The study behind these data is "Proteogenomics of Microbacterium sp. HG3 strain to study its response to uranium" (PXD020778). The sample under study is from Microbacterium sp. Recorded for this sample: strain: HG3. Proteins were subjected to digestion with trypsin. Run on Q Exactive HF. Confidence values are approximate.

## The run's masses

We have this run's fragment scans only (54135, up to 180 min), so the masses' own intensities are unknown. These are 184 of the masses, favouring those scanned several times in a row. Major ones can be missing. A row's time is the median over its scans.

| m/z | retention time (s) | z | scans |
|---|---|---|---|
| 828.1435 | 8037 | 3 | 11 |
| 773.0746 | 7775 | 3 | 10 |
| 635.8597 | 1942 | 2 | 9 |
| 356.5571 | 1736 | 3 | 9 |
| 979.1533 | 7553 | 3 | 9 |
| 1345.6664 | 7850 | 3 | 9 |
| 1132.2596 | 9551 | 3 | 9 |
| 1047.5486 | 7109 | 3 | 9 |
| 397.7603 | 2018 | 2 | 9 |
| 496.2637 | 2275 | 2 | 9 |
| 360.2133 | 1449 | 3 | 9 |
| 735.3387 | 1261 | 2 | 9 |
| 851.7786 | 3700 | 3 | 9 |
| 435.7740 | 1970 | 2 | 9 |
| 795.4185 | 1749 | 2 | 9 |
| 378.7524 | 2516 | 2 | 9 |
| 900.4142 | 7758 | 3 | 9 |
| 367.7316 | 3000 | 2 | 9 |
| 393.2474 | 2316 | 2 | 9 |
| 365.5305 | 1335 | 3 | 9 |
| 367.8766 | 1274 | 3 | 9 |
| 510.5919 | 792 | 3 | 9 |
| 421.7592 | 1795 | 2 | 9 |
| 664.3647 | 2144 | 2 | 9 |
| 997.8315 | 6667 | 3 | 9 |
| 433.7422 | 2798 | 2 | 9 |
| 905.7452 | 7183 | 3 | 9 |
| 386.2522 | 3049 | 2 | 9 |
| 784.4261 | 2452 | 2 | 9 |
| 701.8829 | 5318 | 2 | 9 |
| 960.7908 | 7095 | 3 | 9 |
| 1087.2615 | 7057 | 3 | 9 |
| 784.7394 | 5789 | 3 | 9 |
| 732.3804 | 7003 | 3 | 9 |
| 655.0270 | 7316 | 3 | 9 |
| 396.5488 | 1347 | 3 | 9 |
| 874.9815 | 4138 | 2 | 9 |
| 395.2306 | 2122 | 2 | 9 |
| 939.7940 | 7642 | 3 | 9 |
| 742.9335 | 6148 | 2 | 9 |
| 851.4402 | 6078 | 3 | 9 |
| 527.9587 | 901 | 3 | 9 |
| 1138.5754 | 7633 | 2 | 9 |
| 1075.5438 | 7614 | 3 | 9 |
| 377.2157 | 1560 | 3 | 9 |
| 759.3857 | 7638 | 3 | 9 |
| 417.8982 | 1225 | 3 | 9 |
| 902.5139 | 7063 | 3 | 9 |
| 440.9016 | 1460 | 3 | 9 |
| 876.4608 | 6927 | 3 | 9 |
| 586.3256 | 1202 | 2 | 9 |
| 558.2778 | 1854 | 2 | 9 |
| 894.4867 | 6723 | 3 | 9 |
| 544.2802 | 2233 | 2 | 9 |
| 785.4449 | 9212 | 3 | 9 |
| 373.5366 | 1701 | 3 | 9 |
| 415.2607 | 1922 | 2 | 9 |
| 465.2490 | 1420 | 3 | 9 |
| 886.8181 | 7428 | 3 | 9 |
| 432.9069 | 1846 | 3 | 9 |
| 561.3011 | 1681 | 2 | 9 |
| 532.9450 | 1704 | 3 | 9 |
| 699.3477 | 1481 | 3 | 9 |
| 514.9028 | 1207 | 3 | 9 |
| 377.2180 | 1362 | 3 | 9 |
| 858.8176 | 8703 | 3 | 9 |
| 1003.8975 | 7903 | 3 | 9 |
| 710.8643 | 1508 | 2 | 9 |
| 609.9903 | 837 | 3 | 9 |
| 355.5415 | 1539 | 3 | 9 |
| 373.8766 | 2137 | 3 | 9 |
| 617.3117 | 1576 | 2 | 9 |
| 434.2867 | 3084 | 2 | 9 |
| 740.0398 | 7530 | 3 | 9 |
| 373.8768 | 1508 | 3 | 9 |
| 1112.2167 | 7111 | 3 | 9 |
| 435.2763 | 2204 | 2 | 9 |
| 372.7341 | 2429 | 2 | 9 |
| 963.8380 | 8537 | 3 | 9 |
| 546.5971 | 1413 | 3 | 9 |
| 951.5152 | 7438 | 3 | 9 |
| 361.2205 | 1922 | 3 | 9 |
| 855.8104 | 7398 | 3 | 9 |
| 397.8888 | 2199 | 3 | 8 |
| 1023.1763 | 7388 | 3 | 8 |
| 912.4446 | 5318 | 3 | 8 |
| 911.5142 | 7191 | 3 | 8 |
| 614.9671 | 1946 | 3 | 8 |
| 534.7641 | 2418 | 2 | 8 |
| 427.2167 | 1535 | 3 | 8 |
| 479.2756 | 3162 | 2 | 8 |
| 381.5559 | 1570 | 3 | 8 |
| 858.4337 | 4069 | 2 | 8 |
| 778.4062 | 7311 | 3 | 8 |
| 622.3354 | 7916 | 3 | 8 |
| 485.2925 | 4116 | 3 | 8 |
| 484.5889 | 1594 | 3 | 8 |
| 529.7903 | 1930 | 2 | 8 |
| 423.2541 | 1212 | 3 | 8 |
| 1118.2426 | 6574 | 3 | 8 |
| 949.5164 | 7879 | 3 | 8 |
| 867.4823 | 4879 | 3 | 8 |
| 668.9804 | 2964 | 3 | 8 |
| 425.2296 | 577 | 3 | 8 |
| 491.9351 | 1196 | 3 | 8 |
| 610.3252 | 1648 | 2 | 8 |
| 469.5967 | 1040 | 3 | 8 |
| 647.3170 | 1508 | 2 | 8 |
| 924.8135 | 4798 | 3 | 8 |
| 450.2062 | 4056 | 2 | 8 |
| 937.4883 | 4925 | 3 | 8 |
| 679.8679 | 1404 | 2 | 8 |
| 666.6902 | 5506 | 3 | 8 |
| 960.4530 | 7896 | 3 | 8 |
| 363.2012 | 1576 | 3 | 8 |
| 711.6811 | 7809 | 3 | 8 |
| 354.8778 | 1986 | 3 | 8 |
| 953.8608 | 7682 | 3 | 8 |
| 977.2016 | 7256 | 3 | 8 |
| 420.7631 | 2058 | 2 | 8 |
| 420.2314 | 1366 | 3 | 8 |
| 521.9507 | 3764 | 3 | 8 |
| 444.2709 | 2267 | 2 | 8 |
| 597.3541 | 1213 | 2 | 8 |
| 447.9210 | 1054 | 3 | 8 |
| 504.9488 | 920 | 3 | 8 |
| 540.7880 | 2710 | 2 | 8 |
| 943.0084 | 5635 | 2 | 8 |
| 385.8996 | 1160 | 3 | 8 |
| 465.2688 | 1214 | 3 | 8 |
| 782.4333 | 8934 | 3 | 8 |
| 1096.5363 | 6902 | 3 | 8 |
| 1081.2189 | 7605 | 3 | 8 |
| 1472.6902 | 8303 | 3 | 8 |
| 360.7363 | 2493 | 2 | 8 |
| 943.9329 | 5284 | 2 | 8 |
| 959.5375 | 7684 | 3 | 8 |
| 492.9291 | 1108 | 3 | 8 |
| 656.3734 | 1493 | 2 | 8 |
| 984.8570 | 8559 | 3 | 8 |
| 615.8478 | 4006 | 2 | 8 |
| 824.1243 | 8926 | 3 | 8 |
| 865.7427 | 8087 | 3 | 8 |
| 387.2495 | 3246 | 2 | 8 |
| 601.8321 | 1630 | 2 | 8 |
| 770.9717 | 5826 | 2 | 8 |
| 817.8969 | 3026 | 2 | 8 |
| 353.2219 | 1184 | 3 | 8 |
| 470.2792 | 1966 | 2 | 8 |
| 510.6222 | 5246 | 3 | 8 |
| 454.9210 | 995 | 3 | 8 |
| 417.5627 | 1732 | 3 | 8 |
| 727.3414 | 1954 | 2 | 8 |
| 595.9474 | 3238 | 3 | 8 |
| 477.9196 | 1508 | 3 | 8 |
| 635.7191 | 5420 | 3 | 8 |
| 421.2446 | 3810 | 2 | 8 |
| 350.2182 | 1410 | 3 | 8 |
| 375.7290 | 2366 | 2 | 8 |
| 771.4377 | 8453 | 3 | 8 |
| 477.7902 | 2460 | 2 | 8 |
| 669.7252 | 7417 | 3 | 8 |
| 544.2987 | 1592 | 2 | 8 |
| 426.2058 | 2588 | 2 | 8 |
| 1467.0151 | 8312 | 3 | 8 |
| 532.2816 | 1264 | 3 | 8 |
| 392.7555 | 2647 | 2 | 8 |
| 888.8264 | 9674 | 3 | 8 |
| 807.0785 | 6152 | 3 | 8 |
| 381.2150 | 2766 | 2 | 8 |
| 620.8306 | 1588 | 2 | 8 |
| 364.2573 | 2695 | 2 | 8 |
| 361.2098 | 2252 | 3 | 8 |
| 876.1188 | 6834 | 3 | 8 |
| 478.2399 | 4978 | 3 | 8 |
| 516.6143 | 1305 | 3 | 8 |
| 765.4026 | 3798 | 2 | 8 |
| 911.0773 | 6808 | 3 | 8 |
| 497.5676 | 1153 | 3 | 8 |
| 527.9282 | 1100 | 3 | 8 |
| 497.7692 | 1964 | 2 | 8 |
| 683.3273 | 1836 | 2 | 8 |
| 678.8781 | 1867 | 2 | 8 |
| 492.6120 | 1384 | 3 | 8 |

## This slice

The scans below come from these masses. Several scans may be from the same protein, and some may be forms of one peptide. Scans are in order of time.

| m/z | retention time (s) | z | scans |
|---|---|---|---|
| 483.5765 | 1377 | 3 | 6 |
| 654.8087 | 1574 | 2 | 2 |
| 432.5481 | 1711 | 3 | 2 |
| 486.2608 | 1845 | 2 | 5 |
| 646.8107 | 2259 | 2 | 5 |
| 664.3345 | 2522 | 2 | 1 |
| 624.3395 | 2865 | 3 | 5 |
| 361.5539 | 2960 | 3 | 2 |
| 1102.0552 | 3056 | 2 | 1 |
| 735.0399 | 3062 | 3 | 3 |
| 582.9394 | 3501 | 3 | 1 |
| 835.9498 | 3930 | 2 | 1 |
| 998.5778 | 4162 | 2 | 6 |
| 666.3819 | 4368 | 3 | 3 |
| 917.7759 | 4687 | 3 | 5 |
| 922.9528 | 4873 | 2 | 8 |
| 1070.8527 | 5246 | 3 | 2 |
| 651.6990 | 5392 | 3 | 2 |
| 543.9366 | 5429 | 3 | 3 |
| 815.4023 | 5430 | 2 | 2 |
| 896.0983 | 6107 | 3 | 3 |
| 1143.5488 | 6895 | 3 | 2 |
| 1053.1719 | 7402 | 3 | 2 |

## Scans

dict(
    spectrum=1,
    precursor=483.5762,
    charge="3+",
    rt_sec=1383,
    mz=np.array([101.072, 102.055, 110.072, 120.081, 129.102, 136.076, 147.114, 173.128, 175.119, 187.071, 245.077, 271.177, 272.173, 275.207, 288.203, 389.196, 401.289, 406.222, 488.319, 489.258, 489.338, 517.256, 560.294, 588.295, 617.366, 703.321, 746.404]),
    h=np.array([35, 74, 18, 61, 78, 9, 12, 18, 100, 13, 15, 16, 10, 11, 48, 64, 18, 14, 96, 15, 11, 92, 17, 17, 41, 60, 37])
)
Ranking:
1) RTMQADEESIIR (99%)
Protein: Response regulator transcription factor (NMQ05_13535, A0ACD4B3V8, Microbacterium maritypicum)
Marked peaks: 175.12 [y1], 488.32 [y4], 517.26 [b4], 102.06 [immonium E], 389.20 [b3], 703.32 [b6], 288.20 [y2], 617.37 [y5], 746.40 [y6], 101.07 [immonium Q], 401.29 [y3], 560.29 [a5], 588.30 [b5], 271.18 [y2-NH3], 245.08 [int. DE], 489.26 [a4], 187.07 [int. AD]

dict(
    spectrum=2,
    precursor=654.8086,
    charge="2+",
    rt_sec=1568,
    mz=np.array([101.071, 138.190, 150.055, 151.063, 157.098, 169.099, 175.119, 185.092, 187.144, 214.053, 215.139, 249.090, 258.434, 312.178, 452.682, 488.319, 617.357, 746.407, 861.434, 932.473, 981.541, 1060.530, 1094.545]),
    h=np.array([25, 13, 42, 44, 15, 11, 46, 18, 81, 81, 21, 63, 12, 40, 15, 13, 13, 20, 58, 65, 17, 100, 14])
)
Compared with scan 1, this peptide measures about 140.10 Da lighter. Recurring here: scan 1's y1, y4, y5 and y6. Shifted by that mass: scan 1's b3 to 249.09 (b2 here).
Ranking:
1) TM[+15.9949]QADEESIIR (99%)
Protein: Response regulator transcription factor (NMQ05_13535, A0ACD4B3V8, Microbacterium maritypicum)
Marked peaks: 1060.53 [y9], 932.47 [y8], 249.09 [b2], 861.43 [y7], 175.12 [y1], 101.07 [immonium Q], 746.41 [y6], 185.09 [b2-CH4SO], 488.32 [y4], 617.36 [y5]

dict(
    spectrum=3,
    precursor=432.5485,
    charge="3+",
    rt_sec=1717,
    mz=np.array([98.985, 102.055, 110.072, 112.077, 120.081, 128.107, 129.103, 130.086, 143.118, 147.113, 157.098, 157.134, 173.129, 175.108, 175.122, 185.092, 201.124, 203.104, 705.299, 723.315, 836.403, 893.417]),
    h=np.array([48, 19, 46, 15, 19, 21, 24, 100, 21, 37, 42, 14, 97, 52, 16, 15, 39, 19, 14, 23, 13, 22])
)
Ranking:
1) TTVTGIEM[+15.9949]FH[+15.9949]K (70%)
2) something else (30%)
Protein: Elongation factor Tu (tuf, A0ACD4B3X4, Microbacterium maritypicum), if the peptide is right
Marked peaks: 130.09 [y1-NH3], 173.13 [int. TV-CO], 175.11 [a2], 110.07 [immonium H], 201.12 [int. TV], 147.11 [y1], 129.10 [y1-H2O], 723.32 [y5], 893.42 [y7], 203.10 [b2], 102.06 [immonium E], 120.08 [immonium F], 185.09 [b2-H2O], 705.30 [y5-H2O], 836.40 [y6]

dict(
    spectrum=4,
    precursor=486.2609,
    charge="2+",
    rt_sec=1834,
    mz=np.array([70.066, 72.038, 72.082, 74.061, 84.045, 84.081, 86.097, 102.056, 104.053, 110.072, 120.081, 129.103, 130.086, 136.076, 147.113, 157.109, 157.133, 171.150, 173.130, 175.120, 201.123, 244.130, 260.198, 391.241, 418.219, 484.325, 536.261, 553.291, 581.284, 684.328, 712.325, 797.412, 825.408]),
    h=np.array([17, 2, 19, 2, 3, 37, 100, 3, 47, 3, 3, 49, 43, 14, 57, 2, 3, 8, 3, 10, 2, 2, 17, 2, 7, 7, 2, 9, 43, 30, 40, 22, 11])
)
Ranking:
1) RGFGYMLK (99%)
Protein: Response regulator transcription factor (NMQ05_13535, A0ACD4B3V8, Microbacterium maritypicum)
Marked peaks: 86.10 [immonium L/I], 147.11 [y1], 129.10 [y1-H2O], 104.05 [immonium M], 581.28 [b5], 130.09 [y1-NH3], 712.33 [b6], 84.08 [immonium K-NH3], 684.33 [a6], 797.41 [a7], 260.20 [y2], 136.08 [immonium Y], 825.41 [b7], 553.29 [a5], 418.22 [b4], 120.08 [immonium F], 391.24 [y3]

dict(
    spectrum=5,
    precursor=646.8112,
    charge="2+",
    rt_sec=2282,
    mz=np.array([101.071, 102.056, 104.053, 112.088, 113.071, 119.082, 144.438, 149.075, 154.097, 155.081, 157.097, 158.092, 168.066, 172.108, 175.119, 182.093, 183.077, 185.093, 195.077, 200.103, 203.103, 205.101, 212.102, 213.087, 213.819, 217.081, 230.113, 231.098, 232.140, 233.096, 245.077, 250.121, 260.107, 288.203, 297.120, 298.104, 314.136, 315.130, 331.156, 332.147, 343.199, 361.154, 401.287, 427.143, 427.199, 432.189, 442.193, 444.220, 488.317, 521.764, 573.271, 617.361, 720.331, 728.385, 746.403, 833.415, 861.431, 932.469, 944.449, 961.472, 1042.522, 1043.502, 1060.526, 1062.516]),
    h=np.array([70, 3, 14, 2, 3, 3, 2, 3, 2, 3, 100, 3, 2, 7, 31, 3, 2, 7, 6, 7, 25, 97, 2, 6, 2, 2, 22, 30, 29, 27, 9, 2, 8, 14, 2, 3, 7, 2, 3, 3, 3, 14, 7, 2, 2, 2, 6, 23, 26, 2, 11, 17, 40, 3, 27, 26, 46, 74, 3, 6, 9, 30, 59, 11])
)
Against scan 2, the neutral mass is about 15.99 Da lighter. Shared peaks include that scan's y1, y4, y5, y6, y7, y8 and y9. Moved by the same mass: that scan's b2 to 233.10.
Ranking:
1) TMQADEESIIR (99%)
Protein: Response regulator transcription factor (NMQ05_13535, A0ACD4B3V8, Microbacterium maritypicum)
Marked peaks: 205.10 [a2], 932.47 [y8], 101.07 [immonium Q], 1060.53 [y9], 861.43 [y7], 175.12 [y1], 1043.50 [y9-NH3], 746.40 [y6], 233.10 [b2], 488.32 [y4], 617.36 [y5], 361.15 [b3], 288.20 [y2], 104.05 [immonium M], 1042.52 [y9-H2O], 245.08 [int. DE], 260.11 [int. MQ], 172.11 [int. QA-CO], 200.10 [int. QA], 401.29 [y3], 102.06 [immonium E], 158.09 [y1-NH3], 315.13 [int. QAD], 521.76 [y9-H2O++], 432.19 [b4], 112.09 [immonium R-NH3], 217.08 [int. ES]
Probable co-eluting peptide: TETQIFEPDGR (2+, m/z 646.81): 231.10 [b2], 232.14 [y2], 332.15 [b3], 444.22 [y4], 720.33 [y6], 833.42 [y7], 961.47 [y8], 1062.52 [y9]

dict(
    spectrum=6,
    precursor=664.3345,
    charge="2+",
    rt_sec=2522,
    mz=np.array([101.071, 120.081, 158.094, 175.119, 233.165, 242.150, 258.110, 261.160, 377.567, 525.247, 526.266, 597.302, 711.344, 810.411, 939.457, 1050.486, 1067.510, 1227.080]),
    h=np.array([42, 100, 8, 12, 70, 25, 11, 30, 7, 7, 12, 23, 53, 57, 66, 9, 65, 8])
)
Ranking:
1) FLQEVNATSYR (99%)
Marked peaks: 120.08 [immonium F], 233.17 [a2], 939.46 [y8], 1067.51 [y9], 810.41 [y7], 711.34 [y6], 101.07 [immonium Q], 261.16 [b2], 242.15 [int. LQ], 597.30 [y5], 526.27 [y4], 175.12 [y1], 258.11 [int. QE], 1050.49 [y9-NH3], 158.09 [y1-NH3]

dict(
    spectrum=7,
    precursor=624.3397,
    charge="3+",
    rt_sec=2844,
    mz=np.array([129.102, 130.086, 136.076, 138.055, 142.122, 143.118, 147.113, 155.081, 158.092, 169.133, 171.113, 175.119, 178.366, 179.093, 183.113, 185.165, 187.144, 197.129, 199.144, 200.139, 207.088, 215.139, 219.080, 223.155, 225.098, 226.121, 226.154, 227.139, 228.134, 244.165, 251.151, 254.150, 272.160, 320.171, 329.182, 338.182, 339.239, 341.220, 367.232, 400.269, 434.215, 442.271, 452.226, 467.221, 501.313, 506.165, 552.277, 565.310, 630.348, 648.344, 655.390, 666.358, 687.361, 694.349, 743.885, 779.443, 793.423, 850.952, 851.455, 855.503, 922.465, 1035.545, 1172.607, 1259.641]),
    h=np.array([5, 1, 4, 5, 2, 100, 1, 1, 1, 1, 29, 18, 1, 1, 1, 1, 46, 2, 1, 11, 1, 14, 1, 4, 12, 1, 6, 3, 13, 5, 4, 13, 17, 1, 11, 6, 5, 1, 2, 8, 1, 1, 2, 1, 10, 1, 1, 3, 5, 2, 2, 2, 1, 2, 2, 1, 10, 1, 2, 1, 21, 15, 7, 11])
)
Ranking:
1) GITINISHIEYETPKR (99%)
Protein: Elongation factor Tu (tuf, A0ACD4B3X4, Microbacterium maritypicum)
Marked peaks: 143.12 [a2], 187.14 [int. IT-CO], 171.11 [b2], 922.47 [y7], 175.12 [y1], 272.16 [b3], 1035.55 [y8], 215.14 [int. IT], 228.13 [int. IN], 254.15 [b3-H2O], 225.10 [int. SH], 200.14 [int. IN-CO], 1259.64 [y10], 329.18 [int. TIN], 501.31 [y4], 793.42 [y6], 400.27 [y3], 1172.61 [y9], 338.18 [int. ISH], 226.15 [int. PK], 244.17 [a3], 223.16 [int. HI-CO], 136.08 [immonium Y], 251.15 [int. HI], 743.89 [y12++], 851.46 [y14++ iso1], 367.23 [b4-H2O], 197.13 [int. IT-H2O], 452.23 [int. NISH], 207.09 [int. SH-H2O], 850.95 [y14++], 158.09 [y1-NH3], 341.22 [int. INI], 320.17 [int. ISH-H2O]

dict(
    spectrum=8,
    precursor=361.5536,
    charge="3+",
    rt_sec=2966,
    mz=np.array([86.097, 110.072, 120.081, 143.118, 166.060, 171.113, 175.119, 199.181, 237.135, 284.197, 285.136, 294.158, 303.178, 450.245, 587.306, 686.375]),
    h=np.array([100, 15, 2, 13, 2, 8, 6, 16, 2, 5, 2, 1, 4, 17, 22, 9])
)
Ranking:
1) LLGLVHFQR (98%)
Protein: CBS domain-containing protein (F6W70_05555, A0A4Y4B508, Microbacterium maritypicum)
Marked peaks: 86.10 [immonium L/I], 587.31 [y4], 450.25 [y3], 199.18 [a2], 110.07 [immonium H], 143.12 [int. LG-CO], 686.38 [y5], 171.11 [int. LG], 175.12 [y1], 284.20 [b3], 303.18 [y2], 120.08 [immonium F], 237.14 [int. VH], 285.14 [int. HF], 294.16 [y4++]

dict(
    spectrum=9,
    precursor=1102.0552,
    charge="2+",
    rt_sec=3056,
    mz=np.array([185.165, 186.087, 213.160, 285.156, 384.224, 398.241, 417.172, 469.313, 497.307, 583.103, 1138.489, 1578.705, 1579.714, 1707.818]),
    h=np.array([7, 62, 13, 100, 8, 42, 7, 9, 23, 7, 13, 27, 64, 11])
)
Ranking:
1) GQVIVKPGSVTPHTDFEGTAY (90%)
Protein: Elongation factor Tu (tuf, A0ACD4B3X4, Microbacterium maritypicum)
Marked peaks: 285.16 [b3], 186.09 [b2], 398.24 [b4], 1578.71 [y15], 497.31 [b5], 213.16 [int. VI], 469.31 [a5], 185.17 [int. VI-CO]

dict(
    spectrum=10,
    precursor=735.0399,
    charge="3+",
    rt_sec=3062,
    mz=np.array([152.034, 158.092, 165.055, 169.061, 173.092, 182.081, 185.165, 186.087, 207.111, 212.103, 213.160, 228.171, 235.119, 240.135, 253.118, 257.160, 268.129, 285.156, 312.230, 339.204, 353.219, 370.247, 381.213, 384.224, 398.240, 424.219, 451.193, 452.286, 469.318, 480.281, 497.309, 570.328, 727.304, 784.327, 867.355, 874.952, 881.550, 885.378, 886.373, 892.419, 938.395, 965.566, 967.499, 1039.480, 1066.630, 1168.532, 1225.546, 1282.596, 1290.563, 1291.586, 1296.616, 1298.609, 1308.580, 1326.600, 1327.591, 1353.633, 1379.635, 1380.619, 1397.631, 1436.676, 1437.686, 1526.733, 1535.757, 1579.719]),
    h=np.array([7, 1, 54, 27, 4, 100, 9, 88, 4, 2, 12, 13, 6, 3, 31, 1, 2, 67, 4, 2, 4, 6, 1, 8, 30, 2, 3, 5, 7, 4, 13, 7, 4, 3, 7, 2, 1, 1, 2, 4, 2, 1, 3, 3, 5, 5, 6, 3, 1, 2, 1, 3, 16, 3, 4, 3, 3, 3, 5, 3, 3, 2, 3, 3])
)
Ranking: not identified

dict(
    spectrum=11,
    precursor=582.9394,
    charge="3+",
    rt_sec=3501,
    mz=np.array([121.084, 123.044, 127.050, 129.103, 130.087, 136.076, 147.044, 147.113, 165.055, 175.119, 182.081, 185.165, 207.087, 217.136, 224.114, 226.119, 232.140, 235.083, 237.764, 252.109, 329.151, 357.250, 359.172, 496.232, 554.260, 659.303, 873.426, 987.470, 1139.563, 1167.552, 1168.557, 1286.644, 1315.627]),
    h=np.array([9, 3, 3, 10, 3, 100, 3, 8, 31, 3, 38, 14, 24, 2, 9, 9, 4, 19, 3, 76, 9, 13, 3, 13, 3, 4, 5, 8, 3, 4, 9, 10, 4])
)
Ranking:
1) HNPFYTNYRPQFY (99%)
Protein: Elongation factor Tu (tuf, A0ACD4B3X4, Microbacterium maritypicum)
Marked peaks: 136.08 [immonium Y], 252.11 [b2], 182.08 [y1], 235.08 [b2-NH3], 496.23 [b4], 329.15 [y2], 226.12 [int. PQ], 224.11 [a2], 987.47 [y7], 873.43 [y6], 359.17 [int. NPF], 554.26 [y4]

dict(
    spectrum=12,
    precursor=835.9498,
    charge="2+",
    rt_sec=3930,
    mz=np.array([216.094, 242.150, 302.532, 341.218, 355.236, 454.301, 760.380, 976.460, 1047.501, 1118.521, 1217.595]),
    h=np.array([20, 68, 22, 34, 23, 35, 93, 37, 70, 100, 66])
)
Ranking:
1) GAILVVAATDGPMAQTR (90%)
Protein: Elongation factor Tu (tuf, A0ACD4B3X4, Microbacterium maritypicum)
Marked peaks: 1118.52 [y11], 760.38 [y7], 1047.50 [y10], 242.15 [b3], 1217.60 [y12], 976.46 [y9], 454.30 [b5], 341.22 [int. VVAA], 355.24 [b4]

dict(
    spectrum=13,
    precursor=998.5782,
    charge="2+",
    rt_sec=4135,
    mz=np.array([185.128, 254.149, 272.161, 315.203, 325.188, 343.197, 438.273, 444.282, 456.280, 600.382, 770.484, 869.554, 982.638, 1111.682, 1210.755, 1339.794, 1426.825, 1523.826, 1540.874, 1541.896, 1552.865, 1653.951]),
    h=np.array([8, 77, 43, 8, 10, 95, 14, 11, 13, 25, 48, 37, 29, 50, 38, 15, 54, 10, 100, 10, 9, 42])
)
Ranking:
1) GTLAINSEVEIVGLRPTVK (99%)
Protein: Elongation factor Tu (tuf, A0ACD4B3X4, Microbacterium maritypicum)
Marked peaks: 1540.87 [y14], 343.20 [b4], 254.15 [b3-H2O], 1426.83 [y13], 1111.68 [y10], 770.48 [y7], 272.16 [b3], 1653.95 [y15], 1210.76 [y11], 869.55 [y8], 982.64 [y9], 600.38 [y5], 1339.79 [y12], 438.27 [b5-H2O], 456.28 [b5], 444.28 [y4], 325.19 [b4-H2O], 1552.87 [b15], 185.13 [int. LA], 315.20 [a4]

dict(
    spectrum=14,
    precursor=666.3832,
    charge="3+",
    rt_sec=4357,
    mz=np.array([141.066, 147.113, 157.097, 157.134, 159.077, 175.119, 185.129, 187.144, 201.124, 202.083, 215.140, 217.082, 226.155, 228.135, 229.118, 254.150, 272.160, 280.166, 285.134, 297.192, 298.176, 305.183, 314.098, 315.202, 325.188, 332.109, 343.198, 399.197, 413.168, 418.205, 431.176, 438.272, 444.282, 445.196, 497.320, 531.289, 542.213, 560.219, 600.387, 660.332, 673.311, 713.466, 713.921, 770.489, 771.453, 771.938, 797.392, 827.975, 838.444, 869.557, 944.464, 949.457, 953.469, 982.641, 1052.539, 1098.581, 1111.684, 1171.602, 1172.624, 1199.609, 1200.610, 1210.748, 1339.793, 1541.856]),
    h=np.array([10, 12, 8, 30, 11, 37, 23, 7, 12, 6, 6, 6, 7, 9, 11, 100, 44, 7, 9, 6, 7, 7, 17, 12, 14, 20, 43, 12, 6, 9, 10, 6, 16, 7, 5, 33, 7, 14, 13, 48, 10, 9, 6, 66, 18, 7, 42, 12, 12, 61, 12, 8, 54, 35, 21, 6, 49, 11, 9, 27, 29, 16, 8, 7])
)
Against scan 13, this peptide measures about 0.99 Da heavier. Recurring here: scan 13's y4, y5, y7, y8, y9, y10, y11 and y12. Moved by the same mass: scan 13's y14 to 1541.86.
Ranking:
1) GTLAIN[+0.9840]SEVEIVGLRPTVK (98%)
Protein: Elongation factor Tu (tuf, A0ACD4B3X4, Microbacterium maritypicum)
Marked peaks: 254.15 [b3-H2O], 770.49 [y7], 869.56 [y8], 1111.68 [y10], 272.16 [b3], 343.20 [b4], 982.64 [y9], 157.13 [int. LA-CO], 185.13 [int. LA], 332.11 [int. N[+0.9840]SE], 314.10 [int. N[+0.9840]SE-H2O], 1210.75 [y11], 444.28 [y4], 325.19 [b4-H2O], 600.39 [y5], 201.12 [int. TV], 147.11 [y1], 827.98 [y15++], 315.20 [a4], 229.12 [int. IN[+0.9840]], 159.08 [b2], 431.18 [int. N[+0.9840]SEV], 141.07 [b2-H2O], 713.47 [y6], 157.10 [int. VG], 1339.79 [y12], 187.14 [int. TL-CO], 298.18 [int. PTV], 445.20 [int. IN[+0.9840]SE], 1541.86 [y14], 280.17 [int. PTV-H2O], 215.14 [int. TL], 217.08 [int. SE], 713.92 [y13++], 438.27 [b5-H2O]

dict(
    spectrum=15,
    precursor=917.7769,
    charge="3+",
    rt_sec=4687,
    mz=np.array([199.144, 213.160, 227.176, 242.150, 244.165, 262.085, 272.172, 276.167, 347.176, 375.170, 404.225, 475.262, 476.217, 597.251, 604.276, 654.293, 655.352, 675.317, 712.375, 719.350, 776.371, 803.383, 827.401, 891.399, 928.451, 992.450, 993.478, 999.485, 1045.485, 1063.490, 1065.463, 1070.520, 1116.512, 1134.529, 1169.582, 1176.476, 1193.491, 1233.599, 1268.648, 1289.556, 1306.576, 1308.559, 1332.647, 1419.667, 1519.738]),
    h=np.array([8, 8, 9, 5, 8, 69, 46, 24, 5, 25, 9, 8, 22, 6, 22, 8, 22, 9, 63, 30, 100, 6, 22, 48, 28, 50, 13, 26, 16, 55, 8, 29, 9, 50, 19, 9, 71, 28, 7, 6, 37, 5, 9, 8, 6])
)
Ranking:
1) NMITGAAQM[+31.9898]DGAILVVAATDGPM[+15.9949]AQTR (45%)
2) NM[+31.9898]ITGAAQMDGAILVVAATDGPM[+15.9949]AQTR (35%)
3) something else (20%)
The fragments leave the site open.
Protein: Elongation factor Tu (tuf, A0ACD4B3X4, Microbacterium maritypicum)
Marked peaks for the first candidate: 776.37 [y7], 1193.49 [b12], 712.38 [y7-CH4SO], 1063.49 [y10], 1134.53 [y11], 992.45 [y9], 891.40 [y8], 1306.58 [b13], 719.35 [y6], 1070.52 [y11-CH4SO], 928.45 [y9-CH4SO], 1233.60 [y12], 999.49 [y10-CH4SO], 276.17 [y2], 655.35 [y6-CH4SO], 827.40 [y8-CH4SO], 404.23 [y3], 1176.48 [b12-NH3], 1116.51 [y11-H2O], 227.18 [int. IL], 1332.65 [y13], 475.26 [y4], 1419.67 [b14], 213.16 [int. LV], 199.14 [int. VV], 1289.56 [b13-NH3], 242.15 [int. GAI]

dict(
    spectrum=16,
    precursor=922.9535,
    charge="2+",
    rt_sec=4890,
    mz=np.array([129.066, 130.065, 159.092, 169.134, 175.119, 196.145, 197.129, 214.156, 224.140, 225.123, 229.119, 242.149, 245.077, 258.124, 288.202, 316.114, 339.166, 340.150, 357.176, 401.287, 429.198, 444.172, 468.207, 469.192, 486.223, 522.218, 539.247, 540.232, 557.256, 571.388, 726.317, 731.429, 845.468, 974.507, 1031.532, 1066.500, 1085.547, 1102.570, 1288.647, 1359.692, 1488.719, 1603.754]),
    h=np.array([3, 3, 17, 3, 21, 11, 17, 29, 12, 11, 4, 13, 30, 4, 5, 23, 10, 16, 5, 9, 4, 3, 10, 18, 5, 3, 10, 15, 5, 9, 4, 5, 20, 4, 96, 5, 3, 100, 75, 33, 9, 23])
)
Ranking:
1) QLDEAWAGENC[+57.0215]GLLLR (99%)
Protein: Elongation factor Tu (tuf, A0ACD4B3X4, Microbacterium maritypicum)
Marked peaks: 1102.57 [y10], 1031.53 [y9], 1288.65 [y11], 1359.69 [y12], 245.08 [int. DE], 214.16 [a2], 316.11 [int. DEA], 1603.75 [y14], 175.12 [y1], 845.47 [y7], 469.19 [b4-NH3], 159.09 [immonium W], 340.15 [b3-NH3], 540.23 [b5-NH3], 242.15 [b2], 224.14 [b2-H2O], 225.12 [b2-NH3], 339.17 [b3-H2O], 468.21 [b4-H2O], 539.25 [b5-H2O], 401.29 [y3], 571.39 [y5], 1488.72 [y13], 288.20 [y2], 557.26 [b5], 357.18 [b3], 486.22 [b4], 731.43 [y6], 974.51 [y8], 258.12 [int. AW], 429.20 [int. LDEA], 229.12 [int. LD], 726.32 [b6-NH3], 1085.55 [y10-NH3], 129.07 [int. AG]

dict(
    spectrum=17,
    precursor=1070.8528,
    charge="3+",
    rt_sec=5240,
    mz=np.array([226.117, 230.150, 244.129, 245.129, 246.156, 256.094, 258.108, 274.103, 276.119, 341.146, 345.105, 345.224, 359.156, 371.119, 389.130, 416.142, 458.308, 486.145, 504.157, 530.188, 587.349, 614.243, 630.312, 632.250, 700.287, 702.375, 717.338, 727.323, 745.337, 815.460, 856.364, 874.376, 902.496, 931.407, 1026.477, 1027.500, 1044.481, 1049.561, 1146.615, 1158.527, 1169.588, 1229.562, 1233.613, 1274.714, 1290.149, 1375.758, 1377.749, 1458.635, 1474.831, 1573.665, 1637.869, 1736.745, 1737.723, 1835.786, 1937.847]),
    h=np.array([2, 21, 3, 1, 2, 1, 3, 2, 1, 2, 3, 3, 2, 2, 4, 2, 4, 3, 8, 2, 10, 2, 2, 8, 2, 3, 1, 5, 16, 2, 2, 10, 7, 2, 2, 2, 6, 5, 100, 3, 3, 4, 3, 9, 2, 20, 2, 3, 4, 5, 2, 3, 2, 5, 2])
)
Ranking:
1) DGTDDKIEGLNAGGDDYVTKPFSLDEIVAR (99%)
Protein: Response regulator transcription factor (NMQ05_13535, A0ACD4B3V8, Microbacterium maritypicum)
Marked peaks: 1146.62 [y10], 230.15 [int. TK], 1375.76 [y12], 745.34 [b7], 587.35 [y5], 874.38 [b8], 1274.71 [y11], 504.16 [b5], 632.25 [b6], 902.50 [y8], 1044.48 [b10], 1573.67 [b16], 1049.56 [y9], 727.32 [b7-H2O], 1835.79 [b18], 1474.83 [y13], 1229.56 [b12], 458.31 [y4], 389.13 [b4], 1158.53 [b11], 486.15 [b5-H2O], 1458.64 [b15], 1233.61 [y23++], 345.11 [int. GGDD], 244.13 [int. DK], 345.22 [y3], 702.38 [y6], 1736.75 [b17], 246.16 [y2], 815.46 [y7], 274.10 [b3], 371.12 [b4-H2O], 931.41 [b9], 1026.48 [b10-H2O], 614.24 [b6-H2O], 1290.15 [y24++], 1637.87 [y14], 359.16 [int. DDK], 856.36 [b8-H2O], 245.13 [int. PF], 717.34 [a7], 256.09 [b3-H2O]

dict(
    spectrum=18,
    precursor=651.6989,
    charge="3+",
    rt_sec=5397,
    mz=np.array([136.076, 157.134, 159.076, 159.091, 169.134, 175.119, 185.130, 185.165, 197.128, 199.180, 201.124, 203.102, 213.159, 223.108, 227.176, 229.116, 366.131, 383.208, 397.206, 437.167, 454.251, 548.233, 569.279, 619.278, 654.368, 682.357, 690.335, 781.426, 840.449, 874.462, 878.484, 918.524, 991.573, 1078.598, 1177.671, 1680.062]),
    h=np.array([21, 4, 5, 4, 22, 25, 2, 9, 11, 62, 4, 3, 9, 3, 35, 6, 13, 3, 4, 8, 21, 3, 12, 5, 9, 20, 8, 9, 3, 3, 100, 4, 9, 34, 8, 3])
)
Ranking:
1) LLASYDLVSLPVIDAAHR (99%)
Protein: CBS domain-containing protein (F6W70_05555, A0A4Y4B508, Microbacterium maritypicum)
Marked peaks: 878.48 [y8], 199.18 [a2], 227.18 [b2], 1078.60 [y10], 175.12 [y1], 169.13 [int. PV-CO], 454.25 [y4], 136.08 [immonium Y], 682.36 [y6], 366.13 [int. SYD], 569.28 [y5], 197.13 [int. PV], 991.57 [y9], 185.17 [int. LV-CO], 213.16 [int. LV], 781.43 [y7], 1177.67 [y11], 437.17 [int. ASYD], 159.08 [int. AS], 201.12 [int. SL], 157.13 [int. LA-CO], 185.13 [int. LA]

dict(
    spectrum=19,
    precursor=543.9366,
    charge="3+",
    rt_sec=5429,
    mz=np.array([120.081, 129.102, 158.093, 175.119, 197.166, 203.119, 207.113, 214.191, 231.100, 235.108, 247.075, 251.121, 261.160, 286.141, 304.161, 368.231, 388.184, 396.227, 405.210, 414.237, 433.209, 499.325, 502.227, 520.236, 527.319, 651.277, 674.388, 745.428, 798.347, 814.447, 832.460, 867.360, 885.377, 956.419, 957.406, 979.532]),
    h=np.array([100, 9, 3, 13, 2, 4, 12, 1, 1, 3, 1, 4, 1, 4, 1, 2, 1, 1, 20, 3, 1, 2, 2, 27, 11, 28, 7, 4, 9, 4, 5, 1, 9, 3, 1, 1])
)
Ranking:
1) KIGDLFASFMDTER (99%)
Marked peaks: 120.08 [immonium F], 651.28 [y5], 520.24 [y4], 405.21 [y3], 175.12 [y1], 207.11 [int. SF-CO], 527.32 [b5], 798.35 [y6], 885.38 [y7], 674.39 [b6], 832.46 [b8], 286.14 [int. IGD], 745.43 [b7], 814.45 [b8-H2O], 235.11 [int. SF], 956.42 [y8], 414.24 [b4], 158.09 [y1-NH3], 502.23 [y4-H2O], 499.33 [a5], 433.21 [int. GDLF], 247.08 [int. MD], 214.19 [a2], 304.16 [y2], 979.53 [b9], 388.18 [y3-NH3], 867.36 [y7-H2O], 261.16 [int. LF], 231.10 [int. TE], 396.23 [b4-H2O]

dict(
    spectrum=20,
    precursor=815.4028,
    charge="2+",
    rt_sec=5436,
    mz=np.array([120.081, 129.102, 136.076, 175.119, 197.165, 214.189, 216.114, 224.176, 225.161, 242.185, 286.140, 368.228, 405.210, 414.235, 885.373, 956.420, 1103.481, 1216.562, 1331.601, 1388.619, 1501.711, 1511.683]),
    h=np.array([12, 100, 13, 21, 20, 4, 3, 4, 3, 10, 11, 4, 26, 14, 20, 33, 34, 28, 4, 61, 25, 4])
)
The same neutral mass as scan 19, in a different charge state and at about the same time. The peaks in common include that scan's b4, y1, y3, y7 and y8.
Ranking:
1) KIGDLFASFMDTER (99%)
Marked peaks: 1388.62 [y12], 1103.48 [y9], 956.42 [y8], 1216.56 [y10], 405.21 [y3], 1501.71 [y13], 175.12 [y1], 885.37 [y7], 414.24 [b4], 120.08 [immonium F], 286.14 [int. IGD], 242.19 [b2], 1331.60 [y11], 224.18 [b2-H2O], 214.19 [a2], 225.16 [b2-NH3]

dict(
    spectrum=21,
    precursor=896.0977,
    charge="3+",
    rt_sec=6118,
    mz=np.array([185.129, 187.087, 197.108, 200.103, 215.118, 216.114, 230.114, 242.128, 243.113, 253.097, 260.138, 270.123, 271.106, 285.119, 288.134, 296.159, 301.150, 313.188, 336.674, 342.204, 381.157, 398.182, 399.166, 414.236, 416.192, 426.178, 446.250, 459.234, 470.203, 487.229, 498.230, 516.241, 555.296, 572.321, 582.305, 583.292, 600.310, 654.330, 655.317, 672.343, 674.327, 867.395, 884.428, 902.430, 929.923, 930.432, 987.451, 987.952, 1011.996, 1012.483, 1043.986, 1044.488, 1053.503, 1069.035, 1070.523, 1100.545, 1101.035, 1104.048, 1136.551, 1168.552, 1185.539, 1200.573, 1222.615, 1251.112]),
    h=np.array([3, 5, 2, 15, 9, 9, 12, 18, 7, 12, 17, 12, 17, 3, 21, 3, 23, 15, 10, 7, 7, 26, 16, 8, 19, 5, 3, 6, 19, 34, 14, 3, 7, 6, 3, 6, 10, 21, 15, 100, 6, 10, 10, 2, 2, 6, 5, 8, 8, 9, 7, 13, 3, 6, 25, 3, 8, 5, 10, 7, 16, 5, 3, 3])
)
Ranking:
1) WTQAILDLM[+15.9949]QAVDDSVPDPERDR (99%)
Protein: Elongation factor Tu (tuf, A0ACD4B3X4, Microbacterium maritypicum)
Marked peaks: 672.34 [y5], 487.23 [b4], 398.18 [b3-H2O], 1070.52 [y9], 301.15 [int. TQA], 654.33 [y5-H2O], 288.13 [b2], 470.20 [b4-NH3], 416.19 [b3], 260.14 [a2], 1185.54 [y10], 399.17 [b3-NH3], 655.32 [y5-NH3], 313.19 [int. QAI], 200.10 [int. QA], 498.23 [int. DPER], 1044.49 [y18++ iso1], 270.12 [b2-H2O], 230.11 [int. TQ], 600.31 [b5], 884.43 [y7], 867.40 [y7-NH3], 336.67 [y5++], 215.12 [y3-NH3++], 987.95 [y17++ iso1], 414.24 [int. TQAI], 342.20 [int. ILD], 1043.99 [y18++], 583.29 [b5-NH3], 572.32 [a5], 459.23 [a4], 987.45 [y17++], 1053.50 [y9-NH3], 582.31 [b5-H2O], 1100.55 [y19++], 446.25 [y3], 185.13 [int. AI], 929.92 [y16++]

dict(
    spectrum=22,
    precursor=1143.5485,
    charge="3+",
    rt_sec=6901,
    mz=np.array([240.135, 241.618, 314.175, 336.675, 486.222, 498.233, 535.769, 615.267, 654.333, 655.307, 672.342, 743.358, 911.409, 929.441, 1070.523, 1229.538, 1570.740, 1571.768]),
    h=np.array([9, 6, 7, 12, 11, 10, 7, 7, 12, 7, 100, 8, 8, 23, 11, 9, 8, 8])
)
Compared with scan 21, this peptide measures about 742.35 Da heavier. The peaks in common include scan 21's y5, y5++ and y9.
Ranking:
1) ALEGDEKWTQAILDLM[+15.9949]QAVDDSVPDPERDR (60%)
2) something else (40%)
Protein: Elongation factor Tu (tuf, A0ACD4B3X4, Microbacterium maritypicum), if the peptide is right
Marked peaks: 672.34 [y5], 929.44 [b8], 336.68 [y5++], 654.33 [y5-H2O], 486.22 [b5], 1070.52 [y9], 498.23 [int. DPER], 911.41 [b8-H2O], 743.36 [b7], 655.31 [y5-NH3], 615.27 [b6], 535.77 [y9++], 314.18 [b3]

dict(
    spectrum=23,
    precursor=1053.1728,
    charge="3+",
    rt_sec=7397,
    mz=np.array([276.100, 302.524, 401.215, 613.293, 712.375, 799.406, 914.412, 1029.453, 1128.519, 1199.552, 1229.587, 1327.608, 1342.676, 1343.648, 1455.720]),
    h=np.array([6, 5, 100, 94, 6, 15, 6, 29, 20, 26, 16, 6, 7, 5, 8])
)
Ranking:
1) ALEGDEKWTQAILDLM[+15.9949]QAVDDSVPDPER (90%)
Protein: Elongation factor Tu (tuf, A0ACD4B3X4, Microbacterium maritypicum)
Marked peaks: 401.22 [y3], 613.29 [y5], 1029.45 [y9], 1199.55 [y11], 1128.52 [y10], 1229.59 [b11], 799.41 [y7], 1455.72 [b13], 1342.68 [b12], 712.38 [y6], 1327.61 [y12], 276.10 [int. M[+15.9949]Q], 914.41 [y8]

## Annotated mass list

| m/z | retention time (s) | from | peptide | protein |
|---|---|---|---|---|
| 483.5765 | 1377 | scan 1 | RTMQADEESIIR | Response regulator transcription factor (A0ACD4B3V8) |
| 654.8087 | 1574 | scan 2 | TM[+15.9949]QADEESIIR | Response regulator transcription factor (A0ACD4B3V8) |
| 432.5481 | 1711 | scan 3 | TTVTGIEM[+15.9949]FH[+15.9949]K (uncertain) | tuf, if the peptide is right |
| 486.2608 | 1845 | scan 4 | RGFGYMLK | Response regulator transcription factor (A0ACD4B3V8) |
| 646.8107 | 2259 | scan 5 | TMQADEESIIR | Response regulator transcription factor (A0ACD4B3V8) |
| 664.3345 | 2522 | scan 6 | FLQEVNATSYR | - |
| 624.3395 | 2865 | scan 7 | GITINISHIEYETPKR | tuf |
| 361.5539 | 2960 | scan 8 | LLGLVHFQR | CBS domain-containing protein (A0A4Y4B508) |
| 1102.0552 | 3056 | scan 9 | GQVIVKPGSVTPHTDFEGTAY | tuf |
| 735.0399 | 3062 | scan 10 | not assigned | - |
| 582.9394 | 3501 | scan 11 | HNPFYTNYRPQFY | tuf |
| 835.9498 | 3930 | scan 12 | GAILVVAATDGPMAQTR | tuf |
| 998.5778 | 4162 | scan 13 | GTLAINSEVEIVGLRPTVK | tuf |
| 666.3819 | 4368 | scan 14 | GTLAIN[+0.9840]SEVEIVGLRPTVK | tuf |
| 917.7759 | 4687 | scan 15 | NMITGAAQM[+31.9898]DGAILVVAATDGPM[+15.9949]AQTR (site uncertain) | tuf |
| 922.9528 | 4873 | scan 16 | QLDEAWAGENC[+57.0215]GLLLR | tuf |
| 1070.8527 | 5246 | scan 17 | DGTDDKIEGLNAGGDDYVTKPFSLDEIVAR | Response regulator transcription factor (A0ACD4B3V8) |
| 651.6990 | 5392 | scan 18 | LLASYDLVSLPVIDAAHR | CBS domain-containing protein (A0A4Y4B508) |
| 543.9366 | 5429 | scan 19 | KIGDLFASFMDTER | - |
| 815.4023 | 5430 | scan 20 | KIGDLFASFMDTER | - |
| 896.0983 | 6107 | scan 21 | WTQAILDLM[+15.9949]QAVDDSVPDPERDR | tuf |
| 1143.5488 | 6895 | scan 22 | ALEGDEKWTQAILDLM[+15.9949]QAVDDSVPDPERDR (uncertain) | tuf, if the peptide is right |
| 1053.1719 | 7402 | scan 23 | ALEGDEKWTQAILDLM[+15.9949]QAVDDSVPDPER | tuf |

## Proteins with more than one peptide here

- Scans 1, 2, 4, 5 and 17: 4 peptides of Response regulator transcription factor (NMQ05_13535, A0ACD4B3V8, Microbacterium maritypicum). These scans cover residues 85-114, 121-132 and 218-225 of its 230 residues.
- Scans 7, 9, 11, 12, 13, 14, 15, 16, 21 and 23: 9 peptides of Elongation factor Tu (tuf, A0ACD4B3X4, Microbacterium maritypicum). These scans cover residues 63-78, 94-120, 180-209, 237-255, 267-282, 292-312 and 322-334 of its 396 residues. Scans 3 and 22 may belong here too.
- Scans 8 and 18: 2 peptides of CBS domain-containing protein (F6W70_05555, A0A4Y4B508, Microbacterium maritypicum). These scans cover residues 329-337 and 370-387 of its 421 residues.